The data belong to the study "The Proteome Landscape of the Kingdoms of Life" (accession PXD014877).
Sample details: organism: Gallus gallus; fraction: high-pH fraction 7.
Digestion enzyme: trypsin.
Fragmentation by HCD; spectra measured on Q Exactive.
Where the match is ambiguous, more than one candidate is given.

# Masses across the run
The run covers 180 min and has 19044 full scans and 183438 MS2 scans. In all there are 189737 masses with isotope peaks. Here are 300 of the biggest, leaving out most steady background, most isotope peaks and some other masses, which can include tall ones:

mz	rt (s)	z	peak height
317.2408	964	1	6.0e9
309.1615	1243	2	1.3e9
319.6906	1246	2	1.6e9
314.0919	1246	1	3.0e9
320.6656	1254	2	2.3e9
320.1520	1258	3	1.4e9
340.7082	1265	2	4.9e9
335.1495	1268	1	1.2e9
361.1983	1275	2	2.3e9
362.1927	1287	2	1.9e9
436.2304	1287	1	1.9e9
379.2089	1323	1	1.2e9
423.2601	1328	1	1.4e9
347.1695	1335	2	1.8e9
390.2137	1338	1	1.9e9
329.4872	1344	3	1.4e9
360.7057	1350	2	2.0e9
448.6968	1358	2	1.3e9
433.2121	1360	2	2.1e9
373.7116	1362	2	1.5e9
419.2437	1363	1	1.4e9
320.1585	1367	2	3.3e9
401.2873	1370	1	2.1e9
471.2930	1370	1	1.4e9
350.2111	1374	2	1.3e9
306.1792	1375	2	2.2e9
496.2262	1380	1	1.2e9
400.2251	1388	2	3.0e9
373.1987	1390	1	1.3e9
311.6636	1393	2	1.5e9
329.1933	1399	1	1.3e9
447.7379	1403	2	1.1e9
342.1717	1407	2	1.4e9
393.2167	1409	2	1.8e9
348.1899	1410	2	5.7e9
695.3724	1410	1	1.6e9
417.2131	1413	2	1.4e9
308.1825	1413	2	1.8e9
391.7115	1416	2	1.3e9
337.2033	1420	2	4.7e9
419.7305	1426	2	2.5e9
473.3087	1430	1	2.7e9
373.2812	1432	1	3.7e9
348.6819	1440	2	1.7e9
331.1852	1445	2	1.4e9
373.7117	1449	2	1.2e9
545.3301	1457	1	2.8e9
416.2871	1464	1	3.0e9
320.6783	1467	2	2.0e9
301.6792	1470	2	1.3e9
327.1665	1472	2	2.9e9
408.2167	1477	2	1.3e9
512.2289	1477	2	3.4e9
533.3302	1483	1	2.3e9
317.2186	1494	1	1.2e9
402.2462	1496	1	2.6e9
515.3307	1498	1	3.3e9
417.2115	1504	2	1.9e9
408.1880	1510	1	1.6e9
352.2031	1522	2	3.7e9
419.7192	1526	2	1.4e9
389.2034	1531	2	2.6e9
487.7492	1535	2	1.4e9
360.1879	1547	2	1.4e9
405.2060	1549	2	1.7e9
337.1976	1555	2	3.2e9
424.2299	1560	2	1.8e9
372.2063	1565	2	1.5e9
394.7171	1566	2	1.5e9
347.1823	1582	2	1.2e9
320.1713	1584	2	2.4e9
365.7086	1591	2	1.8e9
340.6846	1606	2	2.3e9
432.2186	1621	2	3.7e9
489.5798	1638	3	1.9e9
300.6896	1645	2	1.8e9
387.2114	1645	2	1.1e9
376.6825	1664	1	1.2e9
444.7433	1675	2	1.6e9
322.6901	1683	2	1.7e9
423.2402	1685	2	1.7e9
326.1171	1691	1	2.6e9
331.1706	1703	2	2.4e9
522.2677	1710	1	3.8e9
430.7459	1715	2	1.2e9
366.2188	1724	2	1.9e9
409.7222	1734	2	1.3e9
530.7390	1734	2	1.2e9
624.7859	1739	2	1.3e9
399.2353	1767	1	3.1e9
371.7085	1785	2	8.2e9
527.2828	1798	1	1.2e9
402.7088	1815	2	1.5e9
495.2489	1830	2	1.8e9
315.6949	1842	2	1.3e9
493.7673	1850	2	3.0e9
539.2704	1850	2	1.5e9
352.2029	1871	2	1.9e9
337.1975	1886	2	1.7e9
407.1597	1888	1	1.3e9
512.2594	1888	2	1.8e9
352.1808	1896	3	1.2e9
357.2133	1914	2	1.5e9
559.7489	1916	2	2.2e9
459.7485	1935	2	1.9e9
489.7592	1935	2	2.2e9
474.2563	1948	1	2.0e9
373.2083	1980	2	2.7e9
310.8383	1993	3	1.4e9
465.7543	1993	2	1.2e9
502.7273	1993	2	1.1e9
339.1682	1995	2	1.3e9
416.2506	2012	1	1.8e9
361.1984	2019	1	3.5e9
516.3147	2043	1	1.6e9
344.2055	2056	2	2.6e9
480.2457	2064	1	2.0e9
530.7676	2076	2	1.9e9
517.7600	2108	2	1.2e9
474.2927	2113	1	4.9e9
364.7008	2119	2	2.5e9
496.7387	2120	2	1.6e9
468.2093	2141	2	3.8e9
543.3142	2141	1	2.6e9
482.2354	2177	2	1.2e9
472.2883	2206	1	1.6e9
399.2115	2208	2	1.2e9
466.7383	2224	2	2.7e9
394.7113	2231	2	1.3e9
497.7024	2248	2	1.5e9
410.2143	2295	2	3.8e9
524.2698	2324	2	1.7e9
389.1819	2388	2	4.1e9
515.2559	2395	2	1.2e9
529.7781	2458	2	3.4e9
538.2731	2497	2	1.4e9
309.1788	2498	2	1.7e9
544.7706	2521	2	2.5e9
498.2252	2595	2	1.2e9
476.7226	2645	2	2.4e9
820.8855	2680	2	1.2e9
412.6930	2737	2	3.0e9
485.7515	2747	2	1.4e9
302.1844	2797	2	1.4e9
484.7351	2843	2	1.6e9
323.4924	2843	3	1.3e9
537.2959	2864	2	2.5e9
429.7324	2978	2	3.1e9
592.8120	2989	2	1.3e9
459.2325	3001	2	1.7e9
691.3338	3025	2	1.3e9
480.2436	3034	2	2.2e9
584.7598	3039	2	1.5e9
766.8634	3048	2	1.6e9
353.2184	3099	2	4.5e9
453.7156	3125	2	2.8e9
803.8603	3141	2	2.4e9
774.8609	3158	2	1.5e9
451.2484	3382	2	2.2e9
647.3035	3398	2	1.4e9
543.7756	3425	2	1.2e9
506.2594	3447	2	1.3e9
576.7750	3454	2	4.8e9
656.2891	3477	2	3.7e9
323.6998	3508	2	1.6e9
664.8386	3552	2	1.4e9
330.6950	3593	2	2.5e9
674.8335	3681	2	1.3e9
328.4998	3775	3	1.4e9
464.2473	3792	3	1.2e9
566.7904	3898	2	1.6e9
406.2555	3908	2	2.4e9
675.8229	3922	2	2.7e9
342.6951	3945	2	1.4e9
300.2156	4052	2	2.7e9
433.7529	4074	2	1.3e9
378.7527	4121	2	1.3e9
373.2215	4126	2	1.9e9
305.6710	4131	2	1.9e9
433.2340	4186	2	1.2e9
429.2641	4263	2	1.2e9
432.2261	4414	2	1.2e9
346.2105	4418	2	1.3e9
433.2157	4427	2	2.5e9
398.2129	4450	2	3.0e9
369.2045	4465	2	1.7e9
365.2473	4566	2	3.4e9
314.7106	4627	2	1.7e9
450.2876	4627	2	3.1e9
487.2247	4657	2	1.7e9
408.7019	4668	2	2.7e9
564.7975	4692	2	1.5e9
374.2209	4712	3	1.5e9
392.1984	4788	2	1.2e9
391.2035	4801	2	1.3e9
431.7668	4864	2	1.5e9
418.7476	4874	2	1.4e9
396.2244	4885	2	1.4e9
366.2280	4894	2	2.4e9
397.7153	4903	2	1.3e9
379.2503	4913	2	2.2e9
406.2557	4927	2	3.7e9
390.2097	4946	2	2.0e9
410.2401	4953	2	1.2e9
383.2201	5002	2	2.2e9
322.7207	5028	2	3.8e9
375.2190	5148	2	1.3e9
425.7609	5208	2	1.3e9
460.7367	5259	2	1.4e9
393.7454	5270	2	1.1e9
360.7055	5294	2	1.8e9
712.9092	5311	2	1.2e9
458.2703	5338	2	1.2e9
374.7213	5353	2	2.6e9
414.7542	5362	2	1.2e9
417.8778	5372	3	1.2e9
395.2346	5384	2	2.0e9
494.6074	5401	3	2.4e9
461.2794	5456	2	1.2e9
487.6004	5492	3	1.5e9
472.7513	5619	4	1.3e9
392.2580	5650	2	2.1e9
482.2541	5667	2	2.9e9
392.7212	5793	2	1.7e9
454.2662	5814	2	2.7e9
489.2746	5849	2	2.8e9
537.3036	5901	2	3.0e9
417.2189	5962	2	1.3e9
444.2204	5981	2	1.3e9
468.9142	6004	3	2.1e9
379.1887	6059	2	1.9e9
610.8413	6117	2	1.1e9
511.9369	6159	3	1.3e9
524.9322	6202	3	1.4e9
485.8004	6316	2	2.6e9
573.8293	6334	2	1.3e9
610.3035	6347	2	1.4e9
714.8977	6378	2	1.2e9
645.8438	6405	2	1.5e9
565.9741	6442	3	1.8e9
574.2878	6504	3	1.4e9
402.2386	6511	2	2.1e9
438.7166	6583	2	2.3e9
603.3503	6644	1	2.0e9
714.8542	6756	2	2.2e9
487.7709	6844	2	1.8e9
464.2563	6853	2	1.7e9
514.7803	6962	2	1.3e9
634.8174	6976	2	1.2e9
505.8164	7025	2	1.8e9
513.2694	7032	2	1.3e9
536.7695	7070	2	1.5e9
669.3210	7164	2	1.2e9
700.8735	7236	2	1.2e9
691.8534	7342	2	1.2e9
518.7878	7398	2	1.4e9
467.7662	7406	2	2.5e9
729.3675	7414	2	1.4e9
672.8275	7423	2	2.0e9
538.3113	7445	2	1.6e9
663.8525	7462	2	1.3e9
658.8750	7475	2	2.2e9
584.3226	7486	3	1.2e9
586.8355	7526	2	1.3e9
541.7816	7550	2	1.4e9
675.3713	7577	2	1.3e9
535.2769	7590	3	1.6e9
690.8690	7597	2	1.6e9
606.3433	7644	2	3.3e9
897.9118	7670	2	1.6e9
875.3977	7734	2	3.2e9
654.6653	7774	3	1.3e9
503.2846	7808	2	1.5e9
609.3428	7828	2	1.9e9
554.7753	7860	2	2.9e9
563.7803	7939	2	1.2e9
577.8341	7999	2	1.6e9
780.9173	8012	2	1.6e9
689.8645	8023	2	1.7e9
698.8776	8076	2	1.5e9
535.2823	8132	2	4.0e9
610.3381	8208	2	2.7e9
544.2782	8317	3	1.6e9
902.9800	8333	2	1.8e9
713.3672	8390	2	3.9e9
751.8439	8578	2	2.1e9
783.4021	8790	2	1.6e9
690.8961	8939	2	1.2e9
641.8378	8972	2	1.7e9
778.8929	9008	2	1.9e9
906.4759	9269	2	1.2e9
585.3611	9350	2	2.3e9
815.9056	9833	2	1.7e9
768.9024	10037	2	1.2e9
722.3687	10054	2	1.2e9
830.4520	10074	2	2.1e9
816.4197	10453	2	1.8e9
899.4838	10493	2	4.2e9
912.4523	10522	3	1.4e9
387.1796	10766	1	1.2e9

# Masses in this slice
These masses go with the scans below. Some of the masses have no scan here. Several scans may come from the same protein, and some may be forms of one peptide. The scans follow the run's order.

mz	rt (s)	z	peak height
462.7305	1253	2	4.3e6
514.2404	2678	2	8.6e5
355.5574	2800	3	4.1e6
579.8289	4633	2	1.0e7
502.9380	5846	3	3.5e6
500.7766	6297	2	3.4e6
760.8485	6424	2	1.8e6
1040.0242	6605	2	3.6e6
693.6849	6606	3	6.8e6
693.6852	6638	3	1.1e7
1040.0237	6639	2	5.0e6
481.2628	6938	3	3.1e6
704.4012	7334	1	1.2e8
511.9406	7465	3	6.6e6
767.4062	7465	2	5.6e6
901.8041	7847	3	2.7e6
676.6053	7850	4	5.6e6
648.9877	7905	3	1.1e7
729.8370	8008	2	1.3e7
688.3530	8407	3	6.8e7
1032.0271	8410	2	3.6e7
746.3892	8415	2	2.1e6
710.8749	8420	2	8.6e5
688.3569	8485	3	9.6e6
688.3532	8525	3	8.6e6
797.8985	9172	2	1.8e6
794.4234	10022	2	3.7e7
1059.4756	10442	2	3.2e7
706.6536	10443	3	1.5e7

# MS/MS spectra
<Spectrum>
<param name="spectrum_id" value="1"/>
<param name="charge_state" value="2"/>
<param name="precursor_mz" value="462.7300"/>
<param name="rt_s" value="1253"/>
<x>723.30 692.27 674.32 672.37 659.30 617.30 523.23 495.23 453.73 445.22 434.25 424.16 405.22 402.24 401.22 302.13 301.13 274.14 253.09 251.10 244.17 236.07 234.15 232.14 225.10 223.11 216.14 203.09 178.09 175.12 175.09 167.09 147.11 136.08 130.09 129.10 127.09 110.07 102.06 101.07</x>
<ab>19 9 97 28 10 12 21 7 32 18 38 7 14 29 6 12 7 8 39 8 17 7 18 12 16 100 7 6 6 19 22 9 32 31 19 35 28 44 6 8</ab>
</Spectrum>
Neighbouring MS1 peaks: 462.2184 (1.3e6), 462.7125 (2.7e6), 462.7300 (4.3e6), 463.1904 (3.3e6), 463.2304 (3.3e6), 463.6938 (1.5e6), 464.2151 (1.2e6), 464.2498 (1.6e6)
Ion assignments:
147.11 → y1 +K
234.15 → y2 +S
402.24 → y4 +PA
672.37 → y7 +GNV
405.22 → y8^2 +H
253.09 → b2 +DH
424.16 → b4 +GN
523.23 → b5 +V
129.10 → y1-H2O
130.09 → y1-NH3
216.14 → y2-H2O
302.13 → b6-NH3^2
225.10 → a2
495.23 → a5
453.73 → p-H2O^2
110.07 → imm. H
Candidate: DHGNVPASK, 99%
Source protein: DNA replication licensing factor MCM6 (RCJMB04_9i8, Q5ZKR8)

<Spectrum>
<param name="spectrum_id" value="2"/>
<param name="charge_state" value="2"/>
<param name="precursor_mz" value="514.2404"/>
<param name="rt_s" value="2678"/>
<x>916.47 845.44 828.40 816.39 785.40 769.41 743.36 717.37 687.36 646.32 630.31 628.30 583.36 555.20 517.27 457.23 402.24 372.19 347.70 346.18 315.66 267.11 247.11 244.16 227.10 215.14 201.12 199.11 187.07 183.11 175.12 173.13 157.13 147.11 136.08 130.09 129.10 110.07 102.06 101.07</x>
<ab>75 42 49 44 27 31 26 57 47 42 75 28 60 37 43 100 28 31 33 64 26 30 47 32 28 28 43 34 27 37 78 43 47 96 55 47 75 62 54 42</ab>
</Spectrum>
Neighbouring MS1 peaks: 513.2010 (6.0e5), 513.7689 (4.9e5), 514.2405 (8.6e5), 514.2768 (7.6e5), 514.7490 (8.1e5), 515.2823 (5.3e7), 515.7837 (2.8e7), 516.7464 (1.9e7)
Ion assignments:
175.12 → y1 +R
402.24 → y3 +LN
267.11 → b2 +EH
555.20 → b4 +C[Carbamidomethyl]Q
102.06 → a1
101.07 → imm. Q
110.07 → imm. H
Candidate: EHC[Carbamidomethyl]QALNR, 30%; alternatively NHVC[Carbamidomethyl]DQVR, 10%; alternatively none of these, 60%
More than one peptide fits the precursor and some of the fragments.
Source protein: GPN-loop GTPase 3 (gpn3, Q6ZM63, Danio rerio), if the peptide is right

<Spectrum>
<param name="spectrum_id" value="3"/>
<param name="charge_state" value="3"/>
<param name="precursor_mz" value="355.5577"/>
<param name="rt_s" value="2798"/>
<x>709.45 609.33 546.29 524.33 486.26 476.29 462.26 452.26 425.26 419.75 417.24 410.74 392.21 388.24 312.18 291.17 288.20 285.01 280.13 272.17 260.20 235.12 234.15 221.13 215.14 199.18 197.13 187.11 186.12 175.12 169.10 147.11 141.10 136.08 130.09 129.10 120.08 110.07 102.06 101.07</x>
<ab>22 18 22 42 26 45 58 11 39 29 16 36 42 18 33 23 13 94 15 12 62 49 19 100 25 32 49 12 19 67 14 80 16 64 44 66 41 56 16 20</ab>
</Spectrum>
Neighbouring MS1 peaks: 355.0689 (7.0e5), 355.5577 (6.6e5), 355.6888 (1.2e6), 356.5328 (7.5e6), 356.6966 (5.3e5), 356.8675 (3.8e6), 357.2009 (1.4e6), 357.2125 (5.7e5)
Ion assignments:
175.12 → y1 +R
312.18 → y2 +H
425.26 → y3 +I
524.33 → y4 +V
709.45 → y5 +K[Carbamidomethyl]
419.75 → y6^2 +E
476.29 → y7^2 +I
410.74 → y6-H2O^2
199.18 → a2
102.06 → imm. E
110.07 → imm. H
Candidate: IIEK[Carbamidomethyl]VIHR, 75%; alternatively none of these, 25%
Source protein: DNA replication licensing factor MCM6 (RCJMB04_9i8, Q5ZKR8), if the peptide is right

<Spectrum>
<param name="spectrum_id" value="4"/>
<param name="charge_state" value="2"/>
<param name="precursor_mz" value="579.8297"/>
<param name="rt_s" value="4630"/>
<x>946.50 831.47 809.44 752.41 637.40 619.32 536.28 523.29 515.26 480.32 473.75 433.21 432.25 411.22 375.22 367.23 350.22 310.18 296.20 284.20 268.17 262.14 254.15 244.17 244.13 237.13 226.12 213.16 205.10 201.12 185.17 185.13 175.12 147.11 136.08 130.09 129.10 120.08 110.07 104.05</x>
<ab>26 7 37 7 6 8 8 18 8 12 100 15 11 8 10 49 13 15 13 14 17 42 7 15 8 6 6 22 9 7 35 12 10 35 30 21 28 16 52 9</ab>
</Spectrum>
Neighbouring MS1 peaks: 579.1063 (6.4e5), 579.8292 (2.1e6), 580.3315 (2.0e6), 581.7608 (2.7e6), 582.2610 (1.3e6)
Ion assignments:
147.11 → y1 +K
310.18 → y2 +Y
411.22 → y3 +T
637.40 → y5 +IL
809.44 → y7 +GD
946.50 → y8 +H
473.75 → y8^2
523.29 → y9^2 +V
213.16 → b2 +IV
350.22 → b3 +H
129.10 → y1-H2O
130.09 → y1-NH3
831.47 → b8-H2O
185.17 → a2
237.13 → int. VH
110.07 → imm. H
136.08 → imm. Y
Candidate: IVHGDILTYK, 99%
Source protein: rRNA adenine N(6)-methyltransferase (TFB1M, A0A8V0XT10)

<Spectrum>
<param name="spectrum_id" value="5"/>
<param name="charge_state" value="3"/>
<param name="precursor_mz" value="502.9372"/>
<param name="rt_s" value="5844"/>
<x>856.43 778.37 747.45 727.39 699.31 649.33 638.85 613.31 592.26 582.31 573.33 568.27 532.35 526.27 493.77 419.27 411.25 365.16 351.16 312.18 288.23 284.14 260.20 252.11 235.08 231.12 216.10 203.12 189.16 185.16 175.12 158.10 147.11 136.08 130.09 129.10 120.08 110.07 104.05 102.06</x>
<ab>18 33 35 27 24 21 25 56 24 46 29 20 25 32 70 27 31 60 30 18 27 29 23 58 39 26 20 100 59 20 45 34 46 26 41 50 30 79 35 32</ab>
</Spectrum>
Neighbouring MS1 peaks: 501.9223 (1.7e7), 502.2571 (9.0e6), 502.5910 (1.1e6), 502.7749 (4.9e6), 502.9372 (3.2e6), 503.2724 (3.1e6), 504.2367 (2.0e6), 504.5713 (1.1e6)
Ion assignments:
147.11 → y1 +K
260.20 → y2 +L
573.33 → y5 +PDT
582.31 → y11^2
638.85 → y12^2 +I
231.12 → b2 +MV
129.10 → y1-H2O
130.09 → y1-NH3
203.12 → a2
104.05 → imm. M
120.08 → imm. F
Candidate: MVISGGNFKPDTLK, 90%
Source protein: Chromatin-remodeling ATPase INO80 (INO80, Q9ULG1, Homo sapiens)

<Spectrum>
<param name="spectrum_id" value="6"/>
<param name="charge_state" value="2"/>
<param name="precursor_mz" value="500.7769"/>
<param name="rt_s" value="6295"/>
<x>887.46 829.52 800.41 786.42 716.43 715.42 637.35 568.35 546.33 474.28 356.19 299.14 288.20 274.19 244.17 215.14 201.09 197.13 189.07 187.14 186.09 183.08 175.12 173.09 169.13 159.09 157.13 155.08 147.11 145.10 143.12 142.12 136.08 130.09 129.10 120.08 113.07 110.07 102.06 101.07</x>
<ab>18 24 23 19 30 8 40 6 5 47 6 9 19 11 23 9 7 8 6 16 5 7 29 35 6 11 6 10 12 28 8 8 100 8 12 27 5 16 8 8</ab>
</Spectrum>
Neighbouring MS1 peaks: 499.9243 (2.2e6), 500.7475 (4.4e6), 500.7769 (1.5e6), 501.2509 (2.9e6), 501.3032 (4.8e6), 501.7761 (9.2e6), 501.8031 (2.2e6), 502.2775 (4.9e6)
Ion assignments:
147.11 → y1 +K
244.17 → y2 +P
786.42 → y7
887.46 → y8 +T
215.14 → b2 +IT
129.10 → y1-H2O
130.09 → y1-NH3
356.19 → y6-H2O^2
197.13 → b2-H2O
187.14 → a2
159.09 → imm. W
Candidate: ITGIDWAPK, 99%
Source protein: Actin-related protein 2/3 complex subunit (ARPC1A, A0A8V0ZJ54)

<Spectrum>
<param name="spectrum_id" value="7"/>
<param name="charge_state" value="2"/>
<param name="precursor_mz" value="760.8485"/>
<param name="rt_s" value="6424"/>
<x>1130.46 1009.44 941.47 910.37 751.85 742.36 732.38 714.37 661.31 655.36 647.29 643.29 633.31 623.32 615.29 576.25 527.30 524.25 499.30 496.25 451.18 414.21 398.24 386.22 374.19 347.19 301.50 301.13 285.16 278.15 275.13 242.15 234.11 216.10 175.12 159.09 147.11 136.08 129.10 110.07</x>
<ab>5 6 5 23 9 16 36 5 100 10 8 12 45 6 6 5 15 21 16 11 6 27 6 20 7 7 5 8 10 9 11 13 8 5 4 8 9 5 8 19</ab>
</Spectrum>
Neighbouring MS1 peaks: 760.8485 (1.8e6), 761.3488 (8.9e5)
Ion assignments: none made
Candidate: none found

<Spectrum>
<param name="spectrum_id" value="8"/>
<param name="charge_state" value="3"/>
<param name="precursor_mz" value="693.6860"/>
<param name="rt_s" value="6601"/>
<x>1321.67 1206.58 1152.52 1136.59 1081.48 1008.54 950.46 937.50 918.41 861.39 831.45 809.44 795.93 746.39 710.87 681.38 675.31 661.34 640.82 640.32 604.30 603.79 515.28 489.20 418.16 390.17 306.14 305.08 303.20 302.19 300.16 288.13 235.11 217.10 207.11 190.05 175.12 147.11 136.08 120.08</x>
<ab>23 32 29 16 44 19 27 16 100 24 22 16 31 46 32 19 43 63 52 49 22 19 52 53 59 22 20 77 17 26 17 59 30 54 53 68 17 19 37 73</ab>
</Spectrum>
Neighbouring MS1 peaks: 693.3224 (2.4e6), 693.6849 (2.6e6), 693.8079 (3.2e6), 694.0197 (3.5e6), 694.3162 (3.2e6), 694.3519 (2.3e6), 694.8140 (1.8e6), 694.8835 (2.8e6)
Ion assignments:
175.12 → y1 +R
681.38 → y5
809.44 → y6 +Q
937.50 → y7 +Q
1008.54 → y8 +A
1136.59 → y10 +GA
1321.67 → y13 +GGA
661.34 → y13^2
710.87 → y14^2 +V
746.39 → y15^2 +A
795.93 → y16^2 +V
831.45 → y17^2 +A
190.05 → b1 +[Acetyl]-M[Oxidation]
305.08 → b2 +D
418.16 → b3 +L
489.20 → b4 +A
390.17 → a3
300.16 → int. DLA
Candidate: [Acetyl]-M[Oxidation]DLAVAVGGAGAAQQHQQLR, 99%
Source protein: DNA replication licensing factor MCM6 (RCJMB04_9i8, Q5ZKR8)

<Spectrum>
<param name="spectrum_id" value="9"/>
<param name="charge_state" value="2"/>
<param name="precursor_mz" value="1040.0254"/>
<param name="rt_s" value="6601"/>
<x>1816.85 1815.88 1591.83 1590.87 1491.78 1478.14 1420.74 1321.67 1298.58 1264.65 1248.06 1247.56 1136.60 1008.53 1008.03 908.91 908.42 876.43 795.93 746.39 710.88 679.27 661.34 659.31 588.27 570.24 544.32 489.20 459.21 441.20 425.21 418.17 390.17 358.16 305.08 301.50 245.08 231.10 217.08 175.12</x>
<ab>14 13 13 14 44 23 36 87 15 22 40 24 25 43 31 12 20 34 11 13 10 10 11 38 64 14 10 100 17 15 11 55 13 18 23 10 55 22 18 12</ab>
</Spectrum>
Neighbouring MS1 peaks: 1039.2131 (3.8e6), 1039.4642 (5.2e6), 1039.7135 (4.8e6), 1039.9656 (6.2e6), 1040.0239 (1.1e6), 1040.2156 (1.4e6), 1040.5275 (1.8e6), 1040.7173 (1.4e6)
The same neutral mass as scan 8, at another charge and at about the same time. The peaks in common include that scan's y1, y8, y10, y13, y13^2, y14^2, y15^2 and y16^2.
Ion assignments:
175.12 → y1 +R
544.32 → y4 +QQL
1008.53 → y8
1136.60 → y10 +GA
1264.65 → y12 +GA
1321.67 → y13 +G
661.34 → y13^2
1420.74 → y14 +V
710.88 → y14^2
1491.78 → y15 +A
746.39 → y15^2
1590.87 → y16 +V
795.93 → y16^2
305.08 → b2 +[Acetyl]-M[Oxidation]D
418.17 → b3 +L
489.20 → b4 +A
588.27 → b5 +V
659.31 → b6 +A
425.21 → b4-CH4SO
390.17 → a3
1008.03 → p-CH4SO^2
Candidate: [Acetyl]-M[Oxidation]DLAVAVGGAGAAQQHQQLR, 99%
Source protein: DNA replication licensing factor MCM6 (RCJMB04_9i8, Q5ZKR8)

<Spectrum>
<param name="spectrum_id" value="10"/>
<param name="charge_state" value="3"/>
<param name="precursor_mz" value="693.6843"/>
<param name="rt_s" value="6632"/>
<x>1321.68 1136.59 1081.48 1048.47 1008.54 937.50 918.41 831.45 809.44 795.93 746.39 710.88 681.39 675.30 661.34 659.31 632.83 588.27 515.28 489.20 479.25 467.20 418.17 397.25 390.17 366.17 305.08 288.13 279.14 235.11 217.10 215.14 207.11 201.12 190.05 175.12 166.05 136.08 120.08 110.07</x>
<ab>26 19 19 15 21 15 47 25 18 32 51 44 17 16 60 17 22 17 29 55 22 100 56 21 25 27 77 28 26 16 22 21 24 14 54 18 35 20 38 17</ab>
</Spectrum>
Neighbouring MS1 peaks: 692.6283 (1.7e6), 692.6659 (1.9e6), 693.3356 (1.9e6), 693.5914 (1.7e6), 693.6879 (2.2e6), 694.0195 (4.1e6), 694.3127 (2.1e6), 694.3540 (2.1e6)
Same precursor as scan 8. Shared peaks include that scan's y8, y10, y13, y13^2, y14^2, y15^2, y16^2 and y17^2.
Ion assignments:
175.12 → y1 +R
681.39 → y5
809.44 → y6 +Q
937.50 → y7 +Q
1008.54 → y8 +A
1136.59 → y10 +GA
632.83 → y12^2 +GA
1321.68 → y13 +G
661.34 → y13^2
710.88 → y14^2 +V
746.39 → y15^2 +A
795.93 → y16^2 +V
831.45 → y17^2 +A
190.05 → b1 +[Acetyl]-M[Oxidation]
305.08 → b2 +D
418.17 → b3 +L
489.20 → b4 +A
588.27 → b5 +V
659.31 → b6 +A
390.17 → a3
110.07 → imm. H
Candidate: [Acetyl]-M[Oxidation]DLAVAVGGAGAAQQHQQLR, 99%
Source protein: DNA replication licensing factor MCM6 (RCJMB04_9i8, Q5ZKR8)

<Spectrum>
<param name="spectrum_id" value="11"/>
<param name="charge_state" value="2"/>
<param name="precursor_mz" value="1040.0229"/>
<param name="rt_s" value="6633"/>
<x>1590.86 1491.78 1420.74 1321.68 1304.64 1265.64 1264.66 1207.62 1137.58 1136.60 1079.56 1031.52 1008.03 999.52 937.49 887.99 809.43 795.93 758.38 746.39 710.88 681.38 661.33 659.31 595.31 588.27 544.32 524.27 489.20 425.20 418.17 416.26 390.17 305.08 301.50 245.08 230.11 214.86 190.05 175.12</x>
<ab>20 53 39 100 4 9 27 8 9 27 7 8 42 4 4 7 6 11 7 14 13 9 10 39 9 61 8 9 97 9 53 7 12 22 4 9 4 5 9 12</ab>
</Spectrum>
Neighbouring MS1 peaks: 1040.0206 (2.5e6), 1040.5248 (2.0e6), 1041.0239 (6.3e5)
Same neutral mass as scan 10, in a different charge state and at about the same time. Recurring here: that scan's y5, y7, y10, y13, y13^2, y14^2, y15^2 and y16^2.
Ion assignments:
175.12 → y1 +R
416.26 → y3 +QL
544.32 → y4 +Q
681.38 → y5 +H
937.49 → y7 +QQ
1079.56 → y9 +AA
1136.60 → y10 +G
1207.62 → y11 +A
1264.66 → y12 +G
1321.68 → y13 +G
661.33 → y13^2
1420.74 → y14 +V
710.88 → y14^2
1491.78 → y15 +A
746.39 → y15^2
1590.86 → y16 +V
795.93 → y16^2
887.99 → y18^2 +LA
190.05 → b1 +[Acetyl]-M[Oxidation]
305.08 → b2 +D
418.17 → b3 +L
489.20 → b4 +A
588.27 → b5 +V
659.31 → b6 +A
758.38 → b7 +V
1304.64 → y13-NH3
425.20 → b4-CH4SO
524.27 → b5-CH4SO
595.31 → b6-CH4SO
390.17 → a3
1008.03 → p-CH4SO^2
1031.52 → p-NH3^2
Candidate: [Acetyl]-M[Oxidation]DLAVAVGGAGAAQQHQQLR, 99%
Source protein: DNA replication licensing factor MCM6 (RCJMB04_9i8, Q5ZKR8)

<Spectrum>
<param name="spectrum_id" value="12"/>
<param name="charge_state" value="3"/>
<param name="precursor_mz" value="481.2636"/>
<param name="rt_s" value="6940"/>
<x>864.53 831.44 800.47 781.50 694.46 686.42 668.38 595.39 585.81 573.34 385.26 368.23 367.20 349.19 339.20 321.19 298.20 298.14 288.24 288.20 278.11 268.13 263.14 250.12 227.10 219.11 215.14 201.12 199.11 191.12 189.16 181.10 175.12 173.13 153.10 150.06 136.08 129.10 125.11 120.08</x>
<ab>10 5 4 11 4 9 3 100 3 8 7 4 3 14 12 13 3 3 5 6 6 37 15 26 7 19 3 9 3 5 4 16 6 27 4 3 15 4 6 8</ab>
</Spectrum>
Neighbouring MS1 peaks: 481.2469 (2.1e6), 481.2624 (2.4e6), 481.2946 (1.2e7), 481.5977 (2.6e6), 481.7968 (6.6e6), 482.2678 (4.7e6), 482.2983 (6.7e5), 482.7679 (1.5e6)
Ion assignments:
668.38 → y6
585.81 → y10^2
201.12 → b2 +SL
831.44 → b8
129.10 → y1-H2O
173.13 → a2
136.08 → imm. Y
Candidate: SLAPEIYGHLDVK, 45%; alternatively none of these, 55%
Source protein: DNA replication licensing factor Mcm7 (Mcm7, Q9XYU0, Drosophila melanogaster), if the peptide is right

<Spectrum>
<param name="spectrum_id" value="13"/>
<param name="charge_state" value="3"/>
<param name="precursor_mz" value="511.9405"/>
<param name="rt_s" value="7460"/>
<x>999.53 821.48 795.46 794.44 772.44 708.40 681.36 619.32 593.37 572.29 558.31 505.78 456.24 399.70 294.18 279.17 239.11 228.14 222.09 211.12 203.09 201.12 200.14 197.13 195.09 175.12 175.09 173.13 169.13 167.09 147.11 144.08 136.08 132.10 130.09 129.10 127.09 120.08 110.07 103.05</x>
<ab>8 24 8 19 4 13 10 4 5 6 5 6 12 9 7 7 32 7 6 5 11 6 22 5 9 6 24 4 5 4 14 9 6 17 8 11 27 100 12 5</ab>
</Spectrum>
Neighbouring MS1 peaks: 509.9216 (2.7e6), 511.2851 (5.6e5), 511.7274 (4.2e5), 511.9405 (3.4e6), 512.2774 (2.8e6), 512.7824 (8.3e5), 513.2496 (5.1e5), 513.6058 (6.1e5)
Ion assignments:
132.10 → y1 +L
279.17 → y2 +F
239.11 → b2 +TH
572.29 → b5 +PVH
399.70 → b7^2 +PE
456.24 → b8^2 +L
505.78 → b9^2 +V
619.32 → b12-H2O^2
211.12 → a2
169.13 → int. PV-CO
197.13 → int. PV
110.07 → imm. H
120.08 → imm. F
Candidate: THPVHPELVSGTFL, 99%
Source protein: DNA replication licensing factor MCM6 (RCJMB04_9i8, Q5ZKR8)

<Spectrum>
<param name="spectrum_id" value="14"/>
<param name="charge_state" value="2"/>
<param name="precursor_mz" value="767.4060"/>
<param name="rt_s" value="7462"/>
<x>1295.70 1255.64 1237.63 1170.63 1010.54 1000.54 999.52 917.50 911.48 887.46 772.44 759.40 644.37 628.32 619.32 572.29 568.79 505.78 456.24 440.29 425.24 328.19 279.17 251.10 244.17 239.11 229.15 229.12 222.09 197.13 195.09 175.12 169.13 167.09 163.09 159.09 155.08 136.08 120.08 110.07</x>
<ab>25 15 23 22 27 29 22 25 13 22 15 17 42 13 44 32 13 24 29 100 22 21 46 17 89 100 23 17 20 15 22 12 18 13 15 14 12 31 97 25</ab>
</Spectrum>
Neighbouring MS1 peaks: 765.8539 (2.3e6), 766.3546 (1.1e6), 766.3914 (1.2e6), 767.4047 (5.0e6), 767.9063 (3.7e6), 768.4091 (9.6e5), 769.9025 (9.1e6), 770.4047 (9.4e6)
Same neutral mass as scan 13, in a different charge state and at about the same time. Shared peaks include scan 13's b2, b5, b8^2, b9^2 and y2.
Ion assignments:
279.17 → y2 +FL
1295.70 → y12
239.11 → b2 +TH
572.29 → b5 +PVH
911.48 → b8 +PEL
456.24 → b8^2
1010.54 → b9 +V
505.78 → b9^2
1255.64 → b12 +SGT
628.32 → b12^2
568.79 → b11-H2O^2
1237.63 → b12-H2O
619.32 → b12-H2O^2
169.13 → int. PV-CO
197.13 → int. PV
110.07 → imm. H
120.08 → imm. F
Candidate: THPVHPELVSGTFL, 80%; alternatively none of these, 20%
Source protein: DNA replication licensing factor MCM6 (RCJMB04_9i8, Q5ZKR8), if the peptide is right

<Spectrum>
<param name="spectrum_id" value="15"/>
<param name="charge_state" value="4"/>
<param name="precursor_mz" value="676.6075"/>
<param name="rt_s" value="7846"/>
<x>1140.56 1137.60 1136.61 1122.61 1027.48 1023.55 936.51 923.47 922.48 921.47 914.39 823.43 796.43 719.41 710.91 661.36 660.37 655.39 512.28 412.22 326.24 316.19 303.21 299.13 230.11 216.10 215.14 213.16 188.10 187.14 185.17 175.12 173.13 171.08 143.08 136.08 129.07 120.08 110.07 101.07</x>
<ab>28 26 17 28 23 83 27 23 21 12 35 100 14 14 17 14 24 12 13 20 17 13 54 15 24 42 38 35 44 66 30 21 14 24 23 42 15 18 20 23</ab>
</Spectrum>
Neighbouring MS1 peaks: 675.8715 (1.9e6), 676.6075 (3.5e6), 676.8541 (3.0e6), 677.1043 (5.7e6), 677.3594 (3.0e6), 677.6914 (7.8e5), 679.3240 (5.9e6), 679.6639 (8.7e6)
Ion assignments:
175.12 → y1 +R
303.21 → y2 +K
660.37 → y5 +EID
823.43 → y6 +Y
412.22 → y6^2
936.51 → y7 +I
1023.55 → y8 +S
512.28 → y8^2
1122.61 → y9 +V
1137.60 → y19^2
796.43 → y20^3 +L
216.10 → b2 +NT
299.13 → b3-H2O
188.10 → a2
187.14 → int. TL-CO
215.14 → int. TL
230.11 → int. TQ
316.19 → int. TTL
101.07 → imm. Q
110.07 → imm. H
136.08 → imm. Y
Candidate: NTTLETLHQNSITQVSIYEIDKR, 90%
Source protein: Actin-related protein 2/3 complex subunit (ARPC1A, A0A8V0ZJ54)

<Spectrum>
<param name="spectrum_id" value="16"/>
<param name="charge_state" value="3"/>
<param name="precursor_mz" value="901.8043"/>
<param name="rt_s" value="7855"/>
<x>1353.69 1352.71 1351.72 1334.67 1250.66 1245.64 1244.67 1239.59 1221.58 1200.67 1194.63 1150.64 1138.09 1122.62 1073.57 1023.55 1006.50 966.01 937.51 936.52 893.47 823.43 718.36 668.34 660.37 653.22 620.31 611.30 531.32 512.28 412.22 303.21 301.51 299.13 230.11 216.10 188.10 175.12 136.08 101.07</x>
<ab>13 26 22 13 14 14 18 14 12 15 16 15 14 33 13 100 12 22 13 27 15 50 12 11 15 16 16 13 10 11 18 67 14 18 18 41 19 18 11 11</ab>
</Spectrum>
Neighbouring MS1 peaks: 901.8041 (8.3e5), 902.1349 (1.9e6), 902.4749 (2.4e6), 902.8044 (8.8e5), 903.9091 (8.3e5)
Same neutral mass as scan 15, at another charge and at about the same time. The peaks in common include that scan's y2, y5, y6, y6^2, y7, y8, y8^2 and y9.
Ion assignments:
175.12 → y1 +R
303.21 → y2 +K
531.32 → y4 +ID
660.37 → y5 +E
823.43 → y6 +Y
412.22 → y6^2
936.52 → y7 +I
1023.55 → y8 +S
512.28 → y8^2
1122.62 → y9 +V
1351.72 → y11 +TQ
966.01 → y16^2
1244.67 → y21^2
216.10 → b2 +NT
1239.59 → b11
620.31 → b11^2
299.13 → b3-H2O
1221.58 → b11-H2O
611.30 → b11-H2O^2
1334.67 → b12-H2O
668.34 → b12-NH3^2
718.36 → b13-H2O^2
188.10 → a2
230.11 → int. TQ
101.07 → imm. Q
136.08 → imm. Y
Candidate: NTTLETLHQNSITQVSIYEIDKR, 99%
Source protein: Actin-related protein 2/3 complex subunit (ARPC1A, A0A8V0ZJ54)

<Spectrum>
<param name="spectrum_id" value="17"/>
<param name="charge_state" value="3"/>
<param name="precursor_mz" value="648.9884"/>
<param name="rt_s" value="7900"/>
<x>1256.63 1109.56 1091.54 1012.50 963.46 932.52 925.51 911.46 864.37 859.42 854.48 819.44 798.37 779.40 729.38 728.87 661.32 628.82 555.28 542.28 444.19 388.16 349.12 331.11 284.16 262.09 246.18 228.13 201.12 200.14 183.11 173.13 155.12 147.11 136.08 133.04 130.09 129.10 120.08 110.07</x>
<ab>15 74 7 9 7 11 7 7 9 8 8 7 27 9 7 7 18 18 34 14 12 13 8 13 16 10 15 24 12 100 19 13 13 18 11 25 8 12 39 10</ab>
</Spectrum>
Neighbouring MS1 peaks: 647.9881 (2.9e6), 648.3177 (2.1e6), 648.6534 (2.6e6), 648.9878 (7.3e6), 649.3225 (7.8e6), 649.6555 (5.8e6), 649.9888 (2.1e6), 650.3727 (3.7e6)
Ion assignments:
147.11 → y1 +K
246.18 → y2 +V
661.32 → y6
798.37 → y7 +H
911.46 → y8 +I
1012.50 → y9 +T
1109.56 → y10 +P
555.28 → y10^2
1256.63 → y11 +F
628.82 → y11^2
728.87 → y13^2 +SL
779.40 → y14^2 +T
859.42 → y15^2 +C[Carbamidomethyl]
228.13 → b2 +NL
388.16 → b3 +C[Carbamidomethyl]
129.10 → y1-H2O
130.09 → y1-NH3
1091.54 → y10-H2O
200.14 → a2
173.13 → int. SL-CO
183.11 → int. SL-H2O
201.12 → int. SL
262.09 → int. C[Carbamidomethyl]T
331.11 → int. C[Carbamidomethyl]TS-H2O
349.12 → int. C[Carbamidomethyl]TS
110.07 → imm. H
120.08 → imm. F
133.04 → imm. C(cam)
729.38 → y13^2 13C
Candidate: NLC[Carbamidomethyl]TSLFPTIHGNDEVK, 99%
Source protein: DNA replication licensing factor MCM6 (RCJMB04_9i8, Q5ZKR8)

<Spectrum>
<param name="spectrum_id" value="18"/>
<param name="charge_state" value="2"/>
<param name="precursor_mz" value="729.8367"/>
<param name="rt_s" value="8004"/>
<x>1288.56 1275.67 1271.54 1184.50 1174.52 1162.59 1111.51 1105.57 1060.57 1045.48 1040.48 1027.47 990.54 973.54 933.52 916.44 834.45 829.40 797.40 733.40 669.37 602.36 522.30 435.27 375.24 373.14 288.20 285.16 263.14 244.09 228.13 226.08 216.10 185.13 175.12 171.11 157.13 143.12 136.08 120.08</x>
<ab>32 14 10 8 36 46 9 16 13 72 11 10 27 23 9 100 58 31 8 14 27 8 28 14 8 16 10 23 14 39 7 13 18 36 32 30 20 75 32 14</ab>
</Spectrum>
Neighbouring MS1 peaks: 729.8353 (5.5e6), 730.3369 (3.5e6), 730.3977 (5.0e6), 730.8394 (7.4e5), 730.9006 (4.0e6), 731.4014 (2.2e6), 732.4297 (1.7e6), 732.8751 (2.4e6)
Ion assignments:
175.12 → y1 +R
288.20 → y2 +L
435.27 → y3 +F
522.30 → y4 +S
669.37 → y5 +F
829.40 → y6 +C[Carbamidomethyl]
916.44 → y7 +S
1045.48 → y8 +E
1174.52 → y9 +E
1288.56 → y10 +N
171.11 → b2 +GI
285.16 → b3 +N
1027.47 → y8-H2O
1271.54 → y10-NH3
143.12 → a2
216.10 → int. NE-CO
226.08 → int. NE-H2O
228.13 → int. IN
244.09 → int. NE
373.14 → int. NEE
120.08 → imm. F
Candidate: GINEESC[Carbamidomethyl]FSFLR, 99%
Source protein: Chromatin-remodeling ATPase INO80 (INO80, Q9ULG1, Homo sapiens)
Probable co-eluting peptide: LALGDGVTMQVTVR (2+), giving b2 185.13, y3 375.24, y5 602.36, y6 733.40, y7 834.45, y8 933.52, y9 990.54, y10 1105.57, y11 1162.59, y12 1275.67

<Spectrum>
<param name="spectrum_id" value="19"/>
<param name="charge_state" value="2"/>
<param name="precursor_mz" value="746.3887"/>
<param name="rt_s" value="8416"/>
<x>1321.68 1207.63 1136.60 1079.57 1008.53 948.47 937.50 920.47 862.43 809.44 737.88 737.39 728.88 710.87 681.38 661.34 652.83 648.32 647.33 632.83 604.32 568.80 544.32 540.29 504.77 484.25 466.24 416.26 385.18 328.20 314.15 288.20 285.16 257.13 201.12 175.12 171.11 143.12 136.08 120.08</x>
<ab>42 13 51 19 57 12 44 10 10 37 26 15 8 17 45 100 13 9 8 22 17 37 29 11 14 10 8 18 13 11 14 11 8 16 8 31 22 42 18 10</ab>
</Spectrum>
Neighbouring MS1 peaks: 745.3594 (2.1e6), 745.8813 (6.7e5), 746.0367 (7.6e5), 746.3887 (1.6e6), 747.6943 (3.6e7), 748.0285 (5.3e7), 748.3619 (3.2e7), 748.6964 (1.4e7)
Against scan 10, the neutral mass is about 587.27 Da lighter. The peaks in common include that scan's y6, y7, y8, y10, y12^2, y13, y13^2 and y14^2.
Ion assignments:
175.12 → y1 +R
288.20 → y2 +L
416.26 → y3 +Q
544.32 → y4 +Q
681.38 → y5 +H
809.44 → y6 +Q
937.50 → y7 +Q
1008.53 → y8 +A
504.77 → y8^2
1079.57 → y9 +A
540.29 → y9^2
1136.60 → y10 +G
568.80 → y10^2
1207.63 → y11 +A
604.32 → y11^2
632.83 → y12^2 +G
1321.68 → y13 +G
661.34 → y13^2
710.87 → y14^2 +V
171.11 → b2 +AV
285.16 → b4 +GG
484.25 → b7 +AGA
948.47 → b11
920.47 → y7-NH3
652.83 → y13-NH3^2
466.24 → b7-H2O
143.12 → a2
737.39 → p-H2O^2
737.88 → p-NH3^2
257.13 → int. QQ
Candidate: AVGGAGAAQQHQQLR, 99%
Source protein: DNA replication licensing factor MCM6 (RCJMB04_9i8, Q5ZKR8)

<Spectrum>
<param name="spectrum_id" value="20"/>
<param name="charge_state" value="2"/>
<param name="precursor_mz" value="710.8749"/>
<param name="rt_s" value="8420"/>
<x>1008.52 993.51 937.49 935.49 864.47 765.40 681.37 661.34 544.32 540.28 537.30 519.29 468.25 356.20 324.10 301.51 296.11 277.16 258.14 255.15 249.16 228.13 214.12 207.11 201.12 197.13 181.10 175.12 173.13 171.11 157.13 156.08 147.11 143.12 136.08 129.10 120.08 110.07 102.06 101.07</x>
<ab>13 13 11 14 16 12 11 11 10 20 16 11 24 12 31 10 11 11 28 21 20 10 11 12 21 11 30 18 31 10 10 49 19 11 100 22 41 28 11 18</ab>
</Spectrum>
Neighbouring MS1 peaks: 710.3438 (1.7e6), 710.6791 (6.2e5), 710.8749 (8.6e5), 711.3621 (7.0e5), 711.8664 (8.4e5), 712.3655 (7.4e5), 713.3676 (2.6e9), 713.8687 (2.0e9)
Compared with scan 19, the neutral mass is about 71.03 Da lighter. Recurring here: that scan's y1, y4, y5, y7, y8, y9^2 and y13^2.
Ion assignments:
175.12 → y1 +R
544.32 → y4 +QQL
681.37 → y5 +H
937.49 → y7 +QQ
1008.52 → y8 +A
540.28 → y9^2 +A
661.34 → y13^2
214.12 → b3 +VGG
129.10 → a2
101.07 → imm. Q
110.07 → imm. H
Candidate: VGGAGAAQQHQQLR, 99%
Source protein: DNA replication licensing factor MCM6 (RCJMB04_9i8, Q5ZKR8)

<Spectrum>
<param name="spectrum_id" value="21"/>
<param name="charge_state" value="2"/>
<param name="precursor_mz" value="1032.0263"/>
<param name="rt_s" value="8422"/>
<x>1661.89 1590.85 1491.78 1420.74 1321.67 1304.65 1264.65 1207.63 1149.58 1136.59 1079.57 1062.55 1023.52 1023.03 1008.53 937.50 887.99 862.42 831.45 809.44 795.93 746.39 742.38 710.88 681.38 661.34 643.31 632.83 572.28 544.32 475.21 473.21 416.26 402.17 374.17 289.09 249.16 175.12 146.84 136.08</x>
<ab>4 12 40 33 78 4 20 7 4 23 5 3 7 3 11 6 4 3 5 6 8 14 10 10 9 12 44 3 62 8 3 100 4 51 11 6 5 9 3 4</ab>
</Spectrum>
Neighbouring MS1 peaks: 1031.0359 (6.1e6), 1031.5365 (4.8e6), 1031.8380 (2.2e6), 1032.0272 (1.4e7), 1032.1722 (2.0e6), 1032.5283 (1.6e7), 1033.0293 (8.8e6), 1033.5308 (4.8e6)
Compared with scan 10, this peptide measures about 15.99 Da lighter. Shared peaks include scan 10's y10, y12^2, y13, y13^2, y14^2, y15^2, y16^2 and y17^2. Moved by the same mass: that scan's b2 to 289.09, b3 to 402.17, b4 to 473.21, b5 to 572.28, b6 to 643.31.
Ion assignments:
175.12 → y1 +R
416.26 → y3 +QL
544.32 → y4 +Q
681.38 → y5 +H
809.44 → y6 +Q
937.50 → y7 +Q
1008.53 → y8 +A
1079.57 → y9 +A
1136.59 → y10 +G
1207.63 → y11 +A
1264.65 → y12 +G
632.83 → y12^2
1321.67 → y13 +G
661.34 → y13^2
1420.74 → y14 +V
710.88 → y14^2
1491.78 → y15 +A
746.39 → y15^2
1590.85 → y16 +V
795.93 → y16^2
1661.89 → y17 +A
831.45 → y17^2
887.99 → y18^2 +L
289.09 → b2 +[Acetyl]-MD
402.17 → b3 +L
473.21 → b4 +A
572.28 → b5 +V
643.31 → b6 +A
742.38 → b7 +V
1062.55 → y9-NH3
1304.65 → y13-NH3
374.17 → a3
1023.03 → p-H2O^2
1023.52 → p-NH3^2
Candidate: [Acetyl]-MDLAVAVGGAGAAQQHQQLR, 99%
Source protein: DNA replication licensing factor MCM6 (RCJMB04_9i8, Q5ZKR8)

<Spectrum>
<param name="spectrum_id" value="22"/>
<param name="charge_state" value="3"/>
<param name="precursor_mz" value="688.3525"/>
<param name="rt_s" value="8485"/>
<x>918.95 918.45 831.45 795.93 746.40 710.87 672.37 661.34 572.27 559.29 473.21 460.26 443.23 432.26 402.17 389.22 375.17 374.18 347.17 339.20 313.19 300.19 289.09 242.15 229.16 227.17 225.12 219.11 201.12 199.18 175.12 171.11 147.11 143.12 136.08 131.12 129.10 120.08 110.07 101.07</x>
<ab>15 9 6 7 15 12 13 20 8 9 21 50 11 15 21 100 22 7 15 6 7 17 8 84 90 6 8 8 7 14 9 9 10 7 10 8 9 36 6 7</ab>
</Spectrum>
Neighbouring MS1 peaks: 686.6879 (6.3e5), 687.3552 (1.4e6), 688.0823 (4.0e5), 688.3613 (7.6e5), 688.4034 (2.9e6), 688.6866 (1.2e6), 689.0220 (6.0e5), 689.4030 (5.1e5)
The same neutral mass as scan 21, at another charge. Recurring here: scan 21's b4, b5, y1, y13^2, y14^2, y15^2, y16^2 and y17^2.
Ion assignments:
175.12 → y1 +R
661.34 → y13^2
710.87 → y14^2 +V
746.40 → y15^2 +A
795.93 → y16^2 +V
831.45 → y17^2 +A
289.09 → b2 +[Acetyl]-MD
402.17 → b3 +L
473.21 → b4 +A
572.27 → b5 +V
374.18 → a3
101.07 → imm. Q
110.07 → imm. H
Candidate: [Acetyl]-MDLAVAVGGAGAAQQHQQLR, 90%
Source protein: DNA replication licensing factor MCM6 (RCJMB04_9i8, Q5ZKR8)

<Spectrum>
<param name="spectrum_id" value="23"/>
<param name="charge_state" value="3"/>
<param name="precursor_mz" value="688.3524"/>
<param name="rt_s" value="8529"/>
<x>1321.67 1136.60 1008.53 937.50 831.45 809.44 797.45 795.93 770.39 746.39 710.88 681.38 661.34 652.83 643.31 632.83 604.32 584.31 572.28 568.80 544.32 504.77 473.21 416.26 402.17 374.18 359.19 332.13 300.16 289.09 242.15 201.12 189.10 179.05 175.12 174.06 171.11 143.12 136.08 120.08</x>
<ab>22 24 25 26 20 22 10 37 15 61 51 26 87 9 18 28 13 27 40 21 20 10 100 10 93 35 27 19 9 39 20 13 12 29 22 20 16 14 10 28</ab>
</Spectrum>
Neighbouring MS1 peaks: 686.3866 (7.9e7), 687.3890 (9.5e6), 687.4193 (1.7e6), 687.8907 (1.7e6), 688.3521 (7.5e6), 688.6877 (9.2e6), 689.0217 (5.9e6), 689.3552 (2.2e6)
The same precursor as scan 22. The peaks in common include that scan's b4, b5, y1, y13^2, y14^2, y15^2, y16^2 and y17^2.
Ion assignments:
175.12 → y1 +R
416.26 → y3 +QL
544.32 → y4 +Q
681.38 → y5 +H
809.44 → y6 +Q
937.50 → y7 +Q
1008.53 → y8 +A
504.77 → y8^2
1136.60 → y10 +GA
568.80 → y10^2
604.32 → y11^2 +A
632.83 → y12^2 +G
1321.67 → y13 +G
661.34 → y13^2
710.88 → y14^2 +V
746.39 → y15^2 +A
795.93 → y16^2 +V
831.45 → y17^2 +A
174.06 → b1 +[Acetyl]-M
289.09 → b2 +D
402.17 → b3 +L
473.21 → b4 +A
572.28 → b5 +V
643.31 → b6 +A
652.83 → y13-NH3^2
374.18 → a3
143.12 → int. AV-CO
171.11 → int. AV
242.15 → int. QL
300.16 → int. DLA
Candidate: [Acetyl]-MDLAVAVGGAGAAQQHQQLR, 99%
Source protein: DNA replication licensing factor MCM6 (RCJMB04_9i8, Q5ZKR8)

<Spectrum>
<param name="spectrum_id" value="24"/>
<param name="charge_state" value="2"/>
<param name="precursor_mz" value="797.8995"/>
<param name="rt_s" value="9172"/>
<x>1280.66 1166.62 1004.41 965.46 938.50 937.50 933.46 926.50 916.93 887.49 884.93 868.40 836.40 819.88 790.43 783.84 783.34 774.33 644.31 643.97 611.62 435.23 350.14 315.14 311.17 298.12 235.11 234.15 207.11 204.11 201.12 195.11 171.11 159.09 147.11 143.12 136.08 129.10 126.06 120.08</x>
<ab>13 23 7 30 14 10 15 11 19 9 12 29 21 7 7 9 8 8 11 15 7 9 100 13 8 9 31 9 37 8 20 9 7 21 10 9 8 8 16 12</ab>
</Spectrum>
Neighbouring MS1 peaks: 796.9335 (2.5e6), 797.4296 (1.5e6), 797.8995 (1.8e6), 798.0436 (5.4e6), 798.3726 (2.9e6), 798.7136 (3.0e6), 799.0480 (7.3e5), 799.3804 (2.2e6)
Ion assignments:
147.11 → y1 +K
887.49 → y8
1280.66 → y11 +YMV
315.14 → b2 +WQ
129.10 → y1-H2O
298.12 → b2-NH3
136.08 → imm. Y
159.09 → imm. W
Candidate: WQYMVLDEAQALK, 85%; alternatively WQYMVLDEAQAIK, 5%
I/L variants: identical fragment masses.
Source protein: Chromatin-remodeling ATPase INO80 (INO80, Q9ULG1, Homo sapiens)

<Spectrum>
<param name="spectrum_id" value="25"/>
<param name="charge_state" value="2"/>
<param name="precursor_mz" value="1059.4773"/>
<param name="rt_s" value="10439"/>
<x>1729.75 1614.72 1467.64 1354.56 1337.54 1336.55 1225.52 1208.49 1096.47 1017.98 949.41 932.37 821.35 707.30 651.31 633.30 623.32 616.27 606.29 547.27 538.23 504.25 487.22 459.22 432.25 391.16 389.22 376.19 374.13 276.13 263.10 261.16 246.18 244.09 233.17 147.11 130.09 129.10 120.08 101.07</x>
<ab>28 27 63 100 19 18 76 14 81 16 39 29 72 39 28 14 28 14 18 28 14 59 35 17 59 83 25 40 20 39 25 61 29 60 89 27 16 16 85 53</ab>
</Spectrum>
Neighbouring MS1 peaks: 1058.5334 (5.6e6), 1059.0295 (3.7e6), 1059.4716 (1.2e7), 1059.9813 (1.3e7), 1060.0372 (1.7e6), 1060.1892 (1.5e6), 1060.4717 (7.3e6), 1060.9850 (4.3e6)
Ion assignments:
147.11 → y1 +K
246.18 → y2 +V
432.25 → y4 +GE
547.27 → y5 +D
707.30 → y6 +C[Carbamidomethyl]
821.35 → y7 +N
949.41 → y8 +Q
1096.47 → y9 +F
1225.52 → y10 +E
1354.56 → y11 +E
1467.64 → y12 +L
1614.72 → y13 +F
1729.75 → y14 +D
261.16 → b2 +LF
389.22 → b3 +Q
504.25 → b4 +D
651.31 → b5 +F
129.10 → y1-H2O
130.09 → y1-NH3
932.37 → y8-NH3
1208.49 → y10-NH3
1336.55 → y11-H2O
1337.54 → y11-NH3
487.22 → b4-NH3
233.17 → a2
623.32 → a5
244.09 → int. QD
263.10 → int. DF
276.13 → int. FQ
376.19 → int. DFL
391.16 → int. FQD
538.23 → int. FQDF
101.07 → imm. Q
120.08 → imm. F
Candidate: LFQDFLEEFQNC[Carbamidomethyl]DGEVK, 99%
Source protein: DNA replication licensing factor MCM6 (RCJMB04_9i8, Q5ZKR8)

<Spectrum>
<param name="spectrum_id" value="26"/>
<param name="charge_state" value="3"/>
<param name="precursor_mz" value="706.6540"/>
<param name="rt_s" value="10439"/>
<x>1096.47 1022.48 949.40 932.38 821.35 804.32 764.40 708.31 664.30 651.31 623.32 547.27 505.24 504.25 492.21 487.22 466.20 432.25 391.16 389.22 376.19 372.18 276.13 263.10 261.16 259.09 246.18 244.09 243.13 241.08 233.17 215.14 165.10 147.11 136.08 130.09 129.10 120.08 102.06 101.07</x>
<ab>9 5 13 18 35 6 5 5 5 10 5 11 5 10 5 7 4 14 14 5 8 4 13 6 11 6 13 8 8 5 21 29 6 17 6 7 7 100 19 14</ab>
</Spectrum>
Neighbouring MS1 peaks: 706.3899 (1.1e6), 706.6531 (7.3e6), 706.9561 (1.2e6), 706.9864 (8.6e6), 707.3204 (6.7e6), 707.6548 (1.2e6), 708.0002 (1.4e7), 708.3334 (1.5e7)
Same neutral mass as scan 25, in a different charge state and at about the same time. Recurring here: that scan's b5, y1, y2, y4, y5, y7, y8 and y9.
Ion assignments:
147.11 → y1 +K
246.18 → y2 +V
432.25 → y4 +GE
547.27 → y5 +D
821.35 → y7 +NC[Carbamidomethyl]
949.40 → y8 +Q
1096.47 → y9 +F
261.16 → b2 +LF
389.22 → b3 +Q
504.25 → b4 +D
651.31 → b5 +F
764.40 → b6 +L
1022.48 → b8 +EE
129.10 → y1-H2O
130.09 → y1-NH3
804.32 → y7-NH3
932.38 → y8-NH3
466.20 → y8-H2O^2
487.22 → b4-NH3
233.17 → a2
623.32 → a5
215.14 → int. LE-CO
243.13 → int. LE
244.09 → int. QD
263.10 → int. DF
276.13 → int. FQ
372.18 → int. LEE
376.19 → int. DFL
391.16 → int. FQD
101.07 → imm. Q
102.06 → imm. E
120.08 → imm. F
Candidate: LFQDFLEEFQNC[Carbamidomethyl]DGEVK, 99%
Source protein: DNA replication licensing factor MCM6 (RCJMB04_9i8, Q5ZKR8)

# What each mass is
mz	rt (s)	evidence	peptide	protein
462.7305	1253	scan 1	DHGNVPASK	DNA replication licensing factor MCM6 (Q5ZKR8)
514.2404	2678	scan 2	EHC[Carbamidomethyl]QALNR (only a guess)	gpn3, if the peptide is right
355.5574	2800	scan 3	IIEK[Carbamidomethyl]VIHR (uncertain)	DNA replication licensing factor MCM6 (Q5ZKR8), if the peptide is right
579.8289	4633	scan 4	IVHGDILTYK	TFB1M
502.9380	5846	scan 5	MVISGGNFKPDTLK	INO80
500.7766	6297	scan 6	ITGIDWAPK	ARPC1A
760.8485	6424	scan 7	unknown	-
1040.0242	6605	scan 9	[Acetyl]-M[Oxidation]DLAVAVGGAGAAQQHQQLR	DNA replication licensing factor MCM6 (Q5ZKR8)
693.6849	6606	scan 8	[Acetyl]-M[Oxidation]DLAVAVGGAGAAQQHQQLR	DNA replication licensing factor MCM6 (Q5ZKR8)
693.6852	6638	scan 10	[Acetyl]-M[Oxidation]DLAVAVGGAGAAQQHQQLR	DNA replication licensing factor MCM6 (Q5ZKR8)
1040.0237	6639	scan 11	[Acetyl]-M[Oxidation]DLAVAVGGAGAAQQHQQLR	DNA replication licensing factor MCM6 (Q5ZKR8)
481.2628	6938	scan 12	SLAPEIYGHLDVK (only a guess)	Mcm7, if the peptide is right
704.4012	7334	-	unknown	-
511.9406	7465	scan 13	THPVHPELVSGTFL	DNA replication licensing factor MCM6 (Q5ZKR8)
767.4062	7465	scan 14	THPVHPELVSGTFL (uncertain)	DNA replication licensing factor MCM6 (Q5ZKR8), if the peptide is right
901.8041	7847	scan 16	NTTLETLHQNSITQVSIYEIDKR	ARPC1A
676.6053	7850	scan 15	NTTLETLHQNSITQVSIYEIDKR	ARPC1A
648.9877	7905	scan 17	NLC[Carbamidomethyl]TSLFPTIHGNDEVK	DNA replication licensing factor MCM6 (Q5ZKR8)
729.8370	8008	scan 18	GINEESC[Carbamidomethyl]FSFLR	INO80
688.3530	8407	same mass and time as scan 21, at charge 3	[Acetyl]-MDLAVAVGGAGAAQQHQQLR	DNA replication licensing factor MCM6 (Q5ZKR8)
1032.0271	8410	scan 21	[Acetyl]-MDLAVAVGGAGAAQQHQQLR	DNA replication licensing factor MCM6 (Q5ZKR8)
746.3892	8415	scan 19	AVGGAGAAQQHQQLR	DNA replication licensing factor MCM6 (Q5ZKR8)
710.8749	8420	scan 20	VGGAGAAQQHQQLR	DNA replication licensing factor MCM6 (Q5ZKR8)
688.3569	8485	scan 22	[Acetyl]-MDLAVAVGGAGAAQQHQQLR	DNA replication licensing factor MCM6 (Q5ZKR8)
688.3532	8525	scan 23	[Acetyl]-MDLAVAVGGAGAAQQHQQLR	DNA replication licensing factor MCM6 (Q5ZKR8)
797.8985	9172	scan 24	WQYMVLDEAQALK	INO80
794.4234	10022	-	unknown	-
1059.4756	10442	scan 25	LFQDFLEEFQNC[Carbamidomethyl]DGEVK	DNA replication licensing factor MCM6 (Q5ZKR8)
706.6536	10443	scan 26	LFQDFLEEFQNC[Carbamidomethyl]DGEVK	DNA replication licensing factor MCM6 (Q5ZKR8)

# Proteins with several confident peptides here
- Scans 1, 8, 9, 10, 11, 13, 17, 19, 20, 21, 22, 23, 25 and 26: 7 peptides of DNA replication licensing factor MCM6 (RCJMB04_9i8, Q5ZKR8). These scans cover residues 1-20, 30-46, 101-109, 145-158 and 350-366 of its 825 residues. Scans 3 and 14 may belong here too.
- Scans 5, 18 and 24: 3 peptides of Chromatin-remodeling ATPase INO80 (INO80, Q9ULG1, Homo sapiens). These scans cover residues 646-658, 881-892 and 1247-1260 of its 1556 residues.
- Scans 6, 15 and 16: 2 peptides of Actin-related protein 2/3 complex subunit (ARPC1A, A0A8V0ZJ54). These scans cover residues 55-63 and 316-338 of its 383 residues.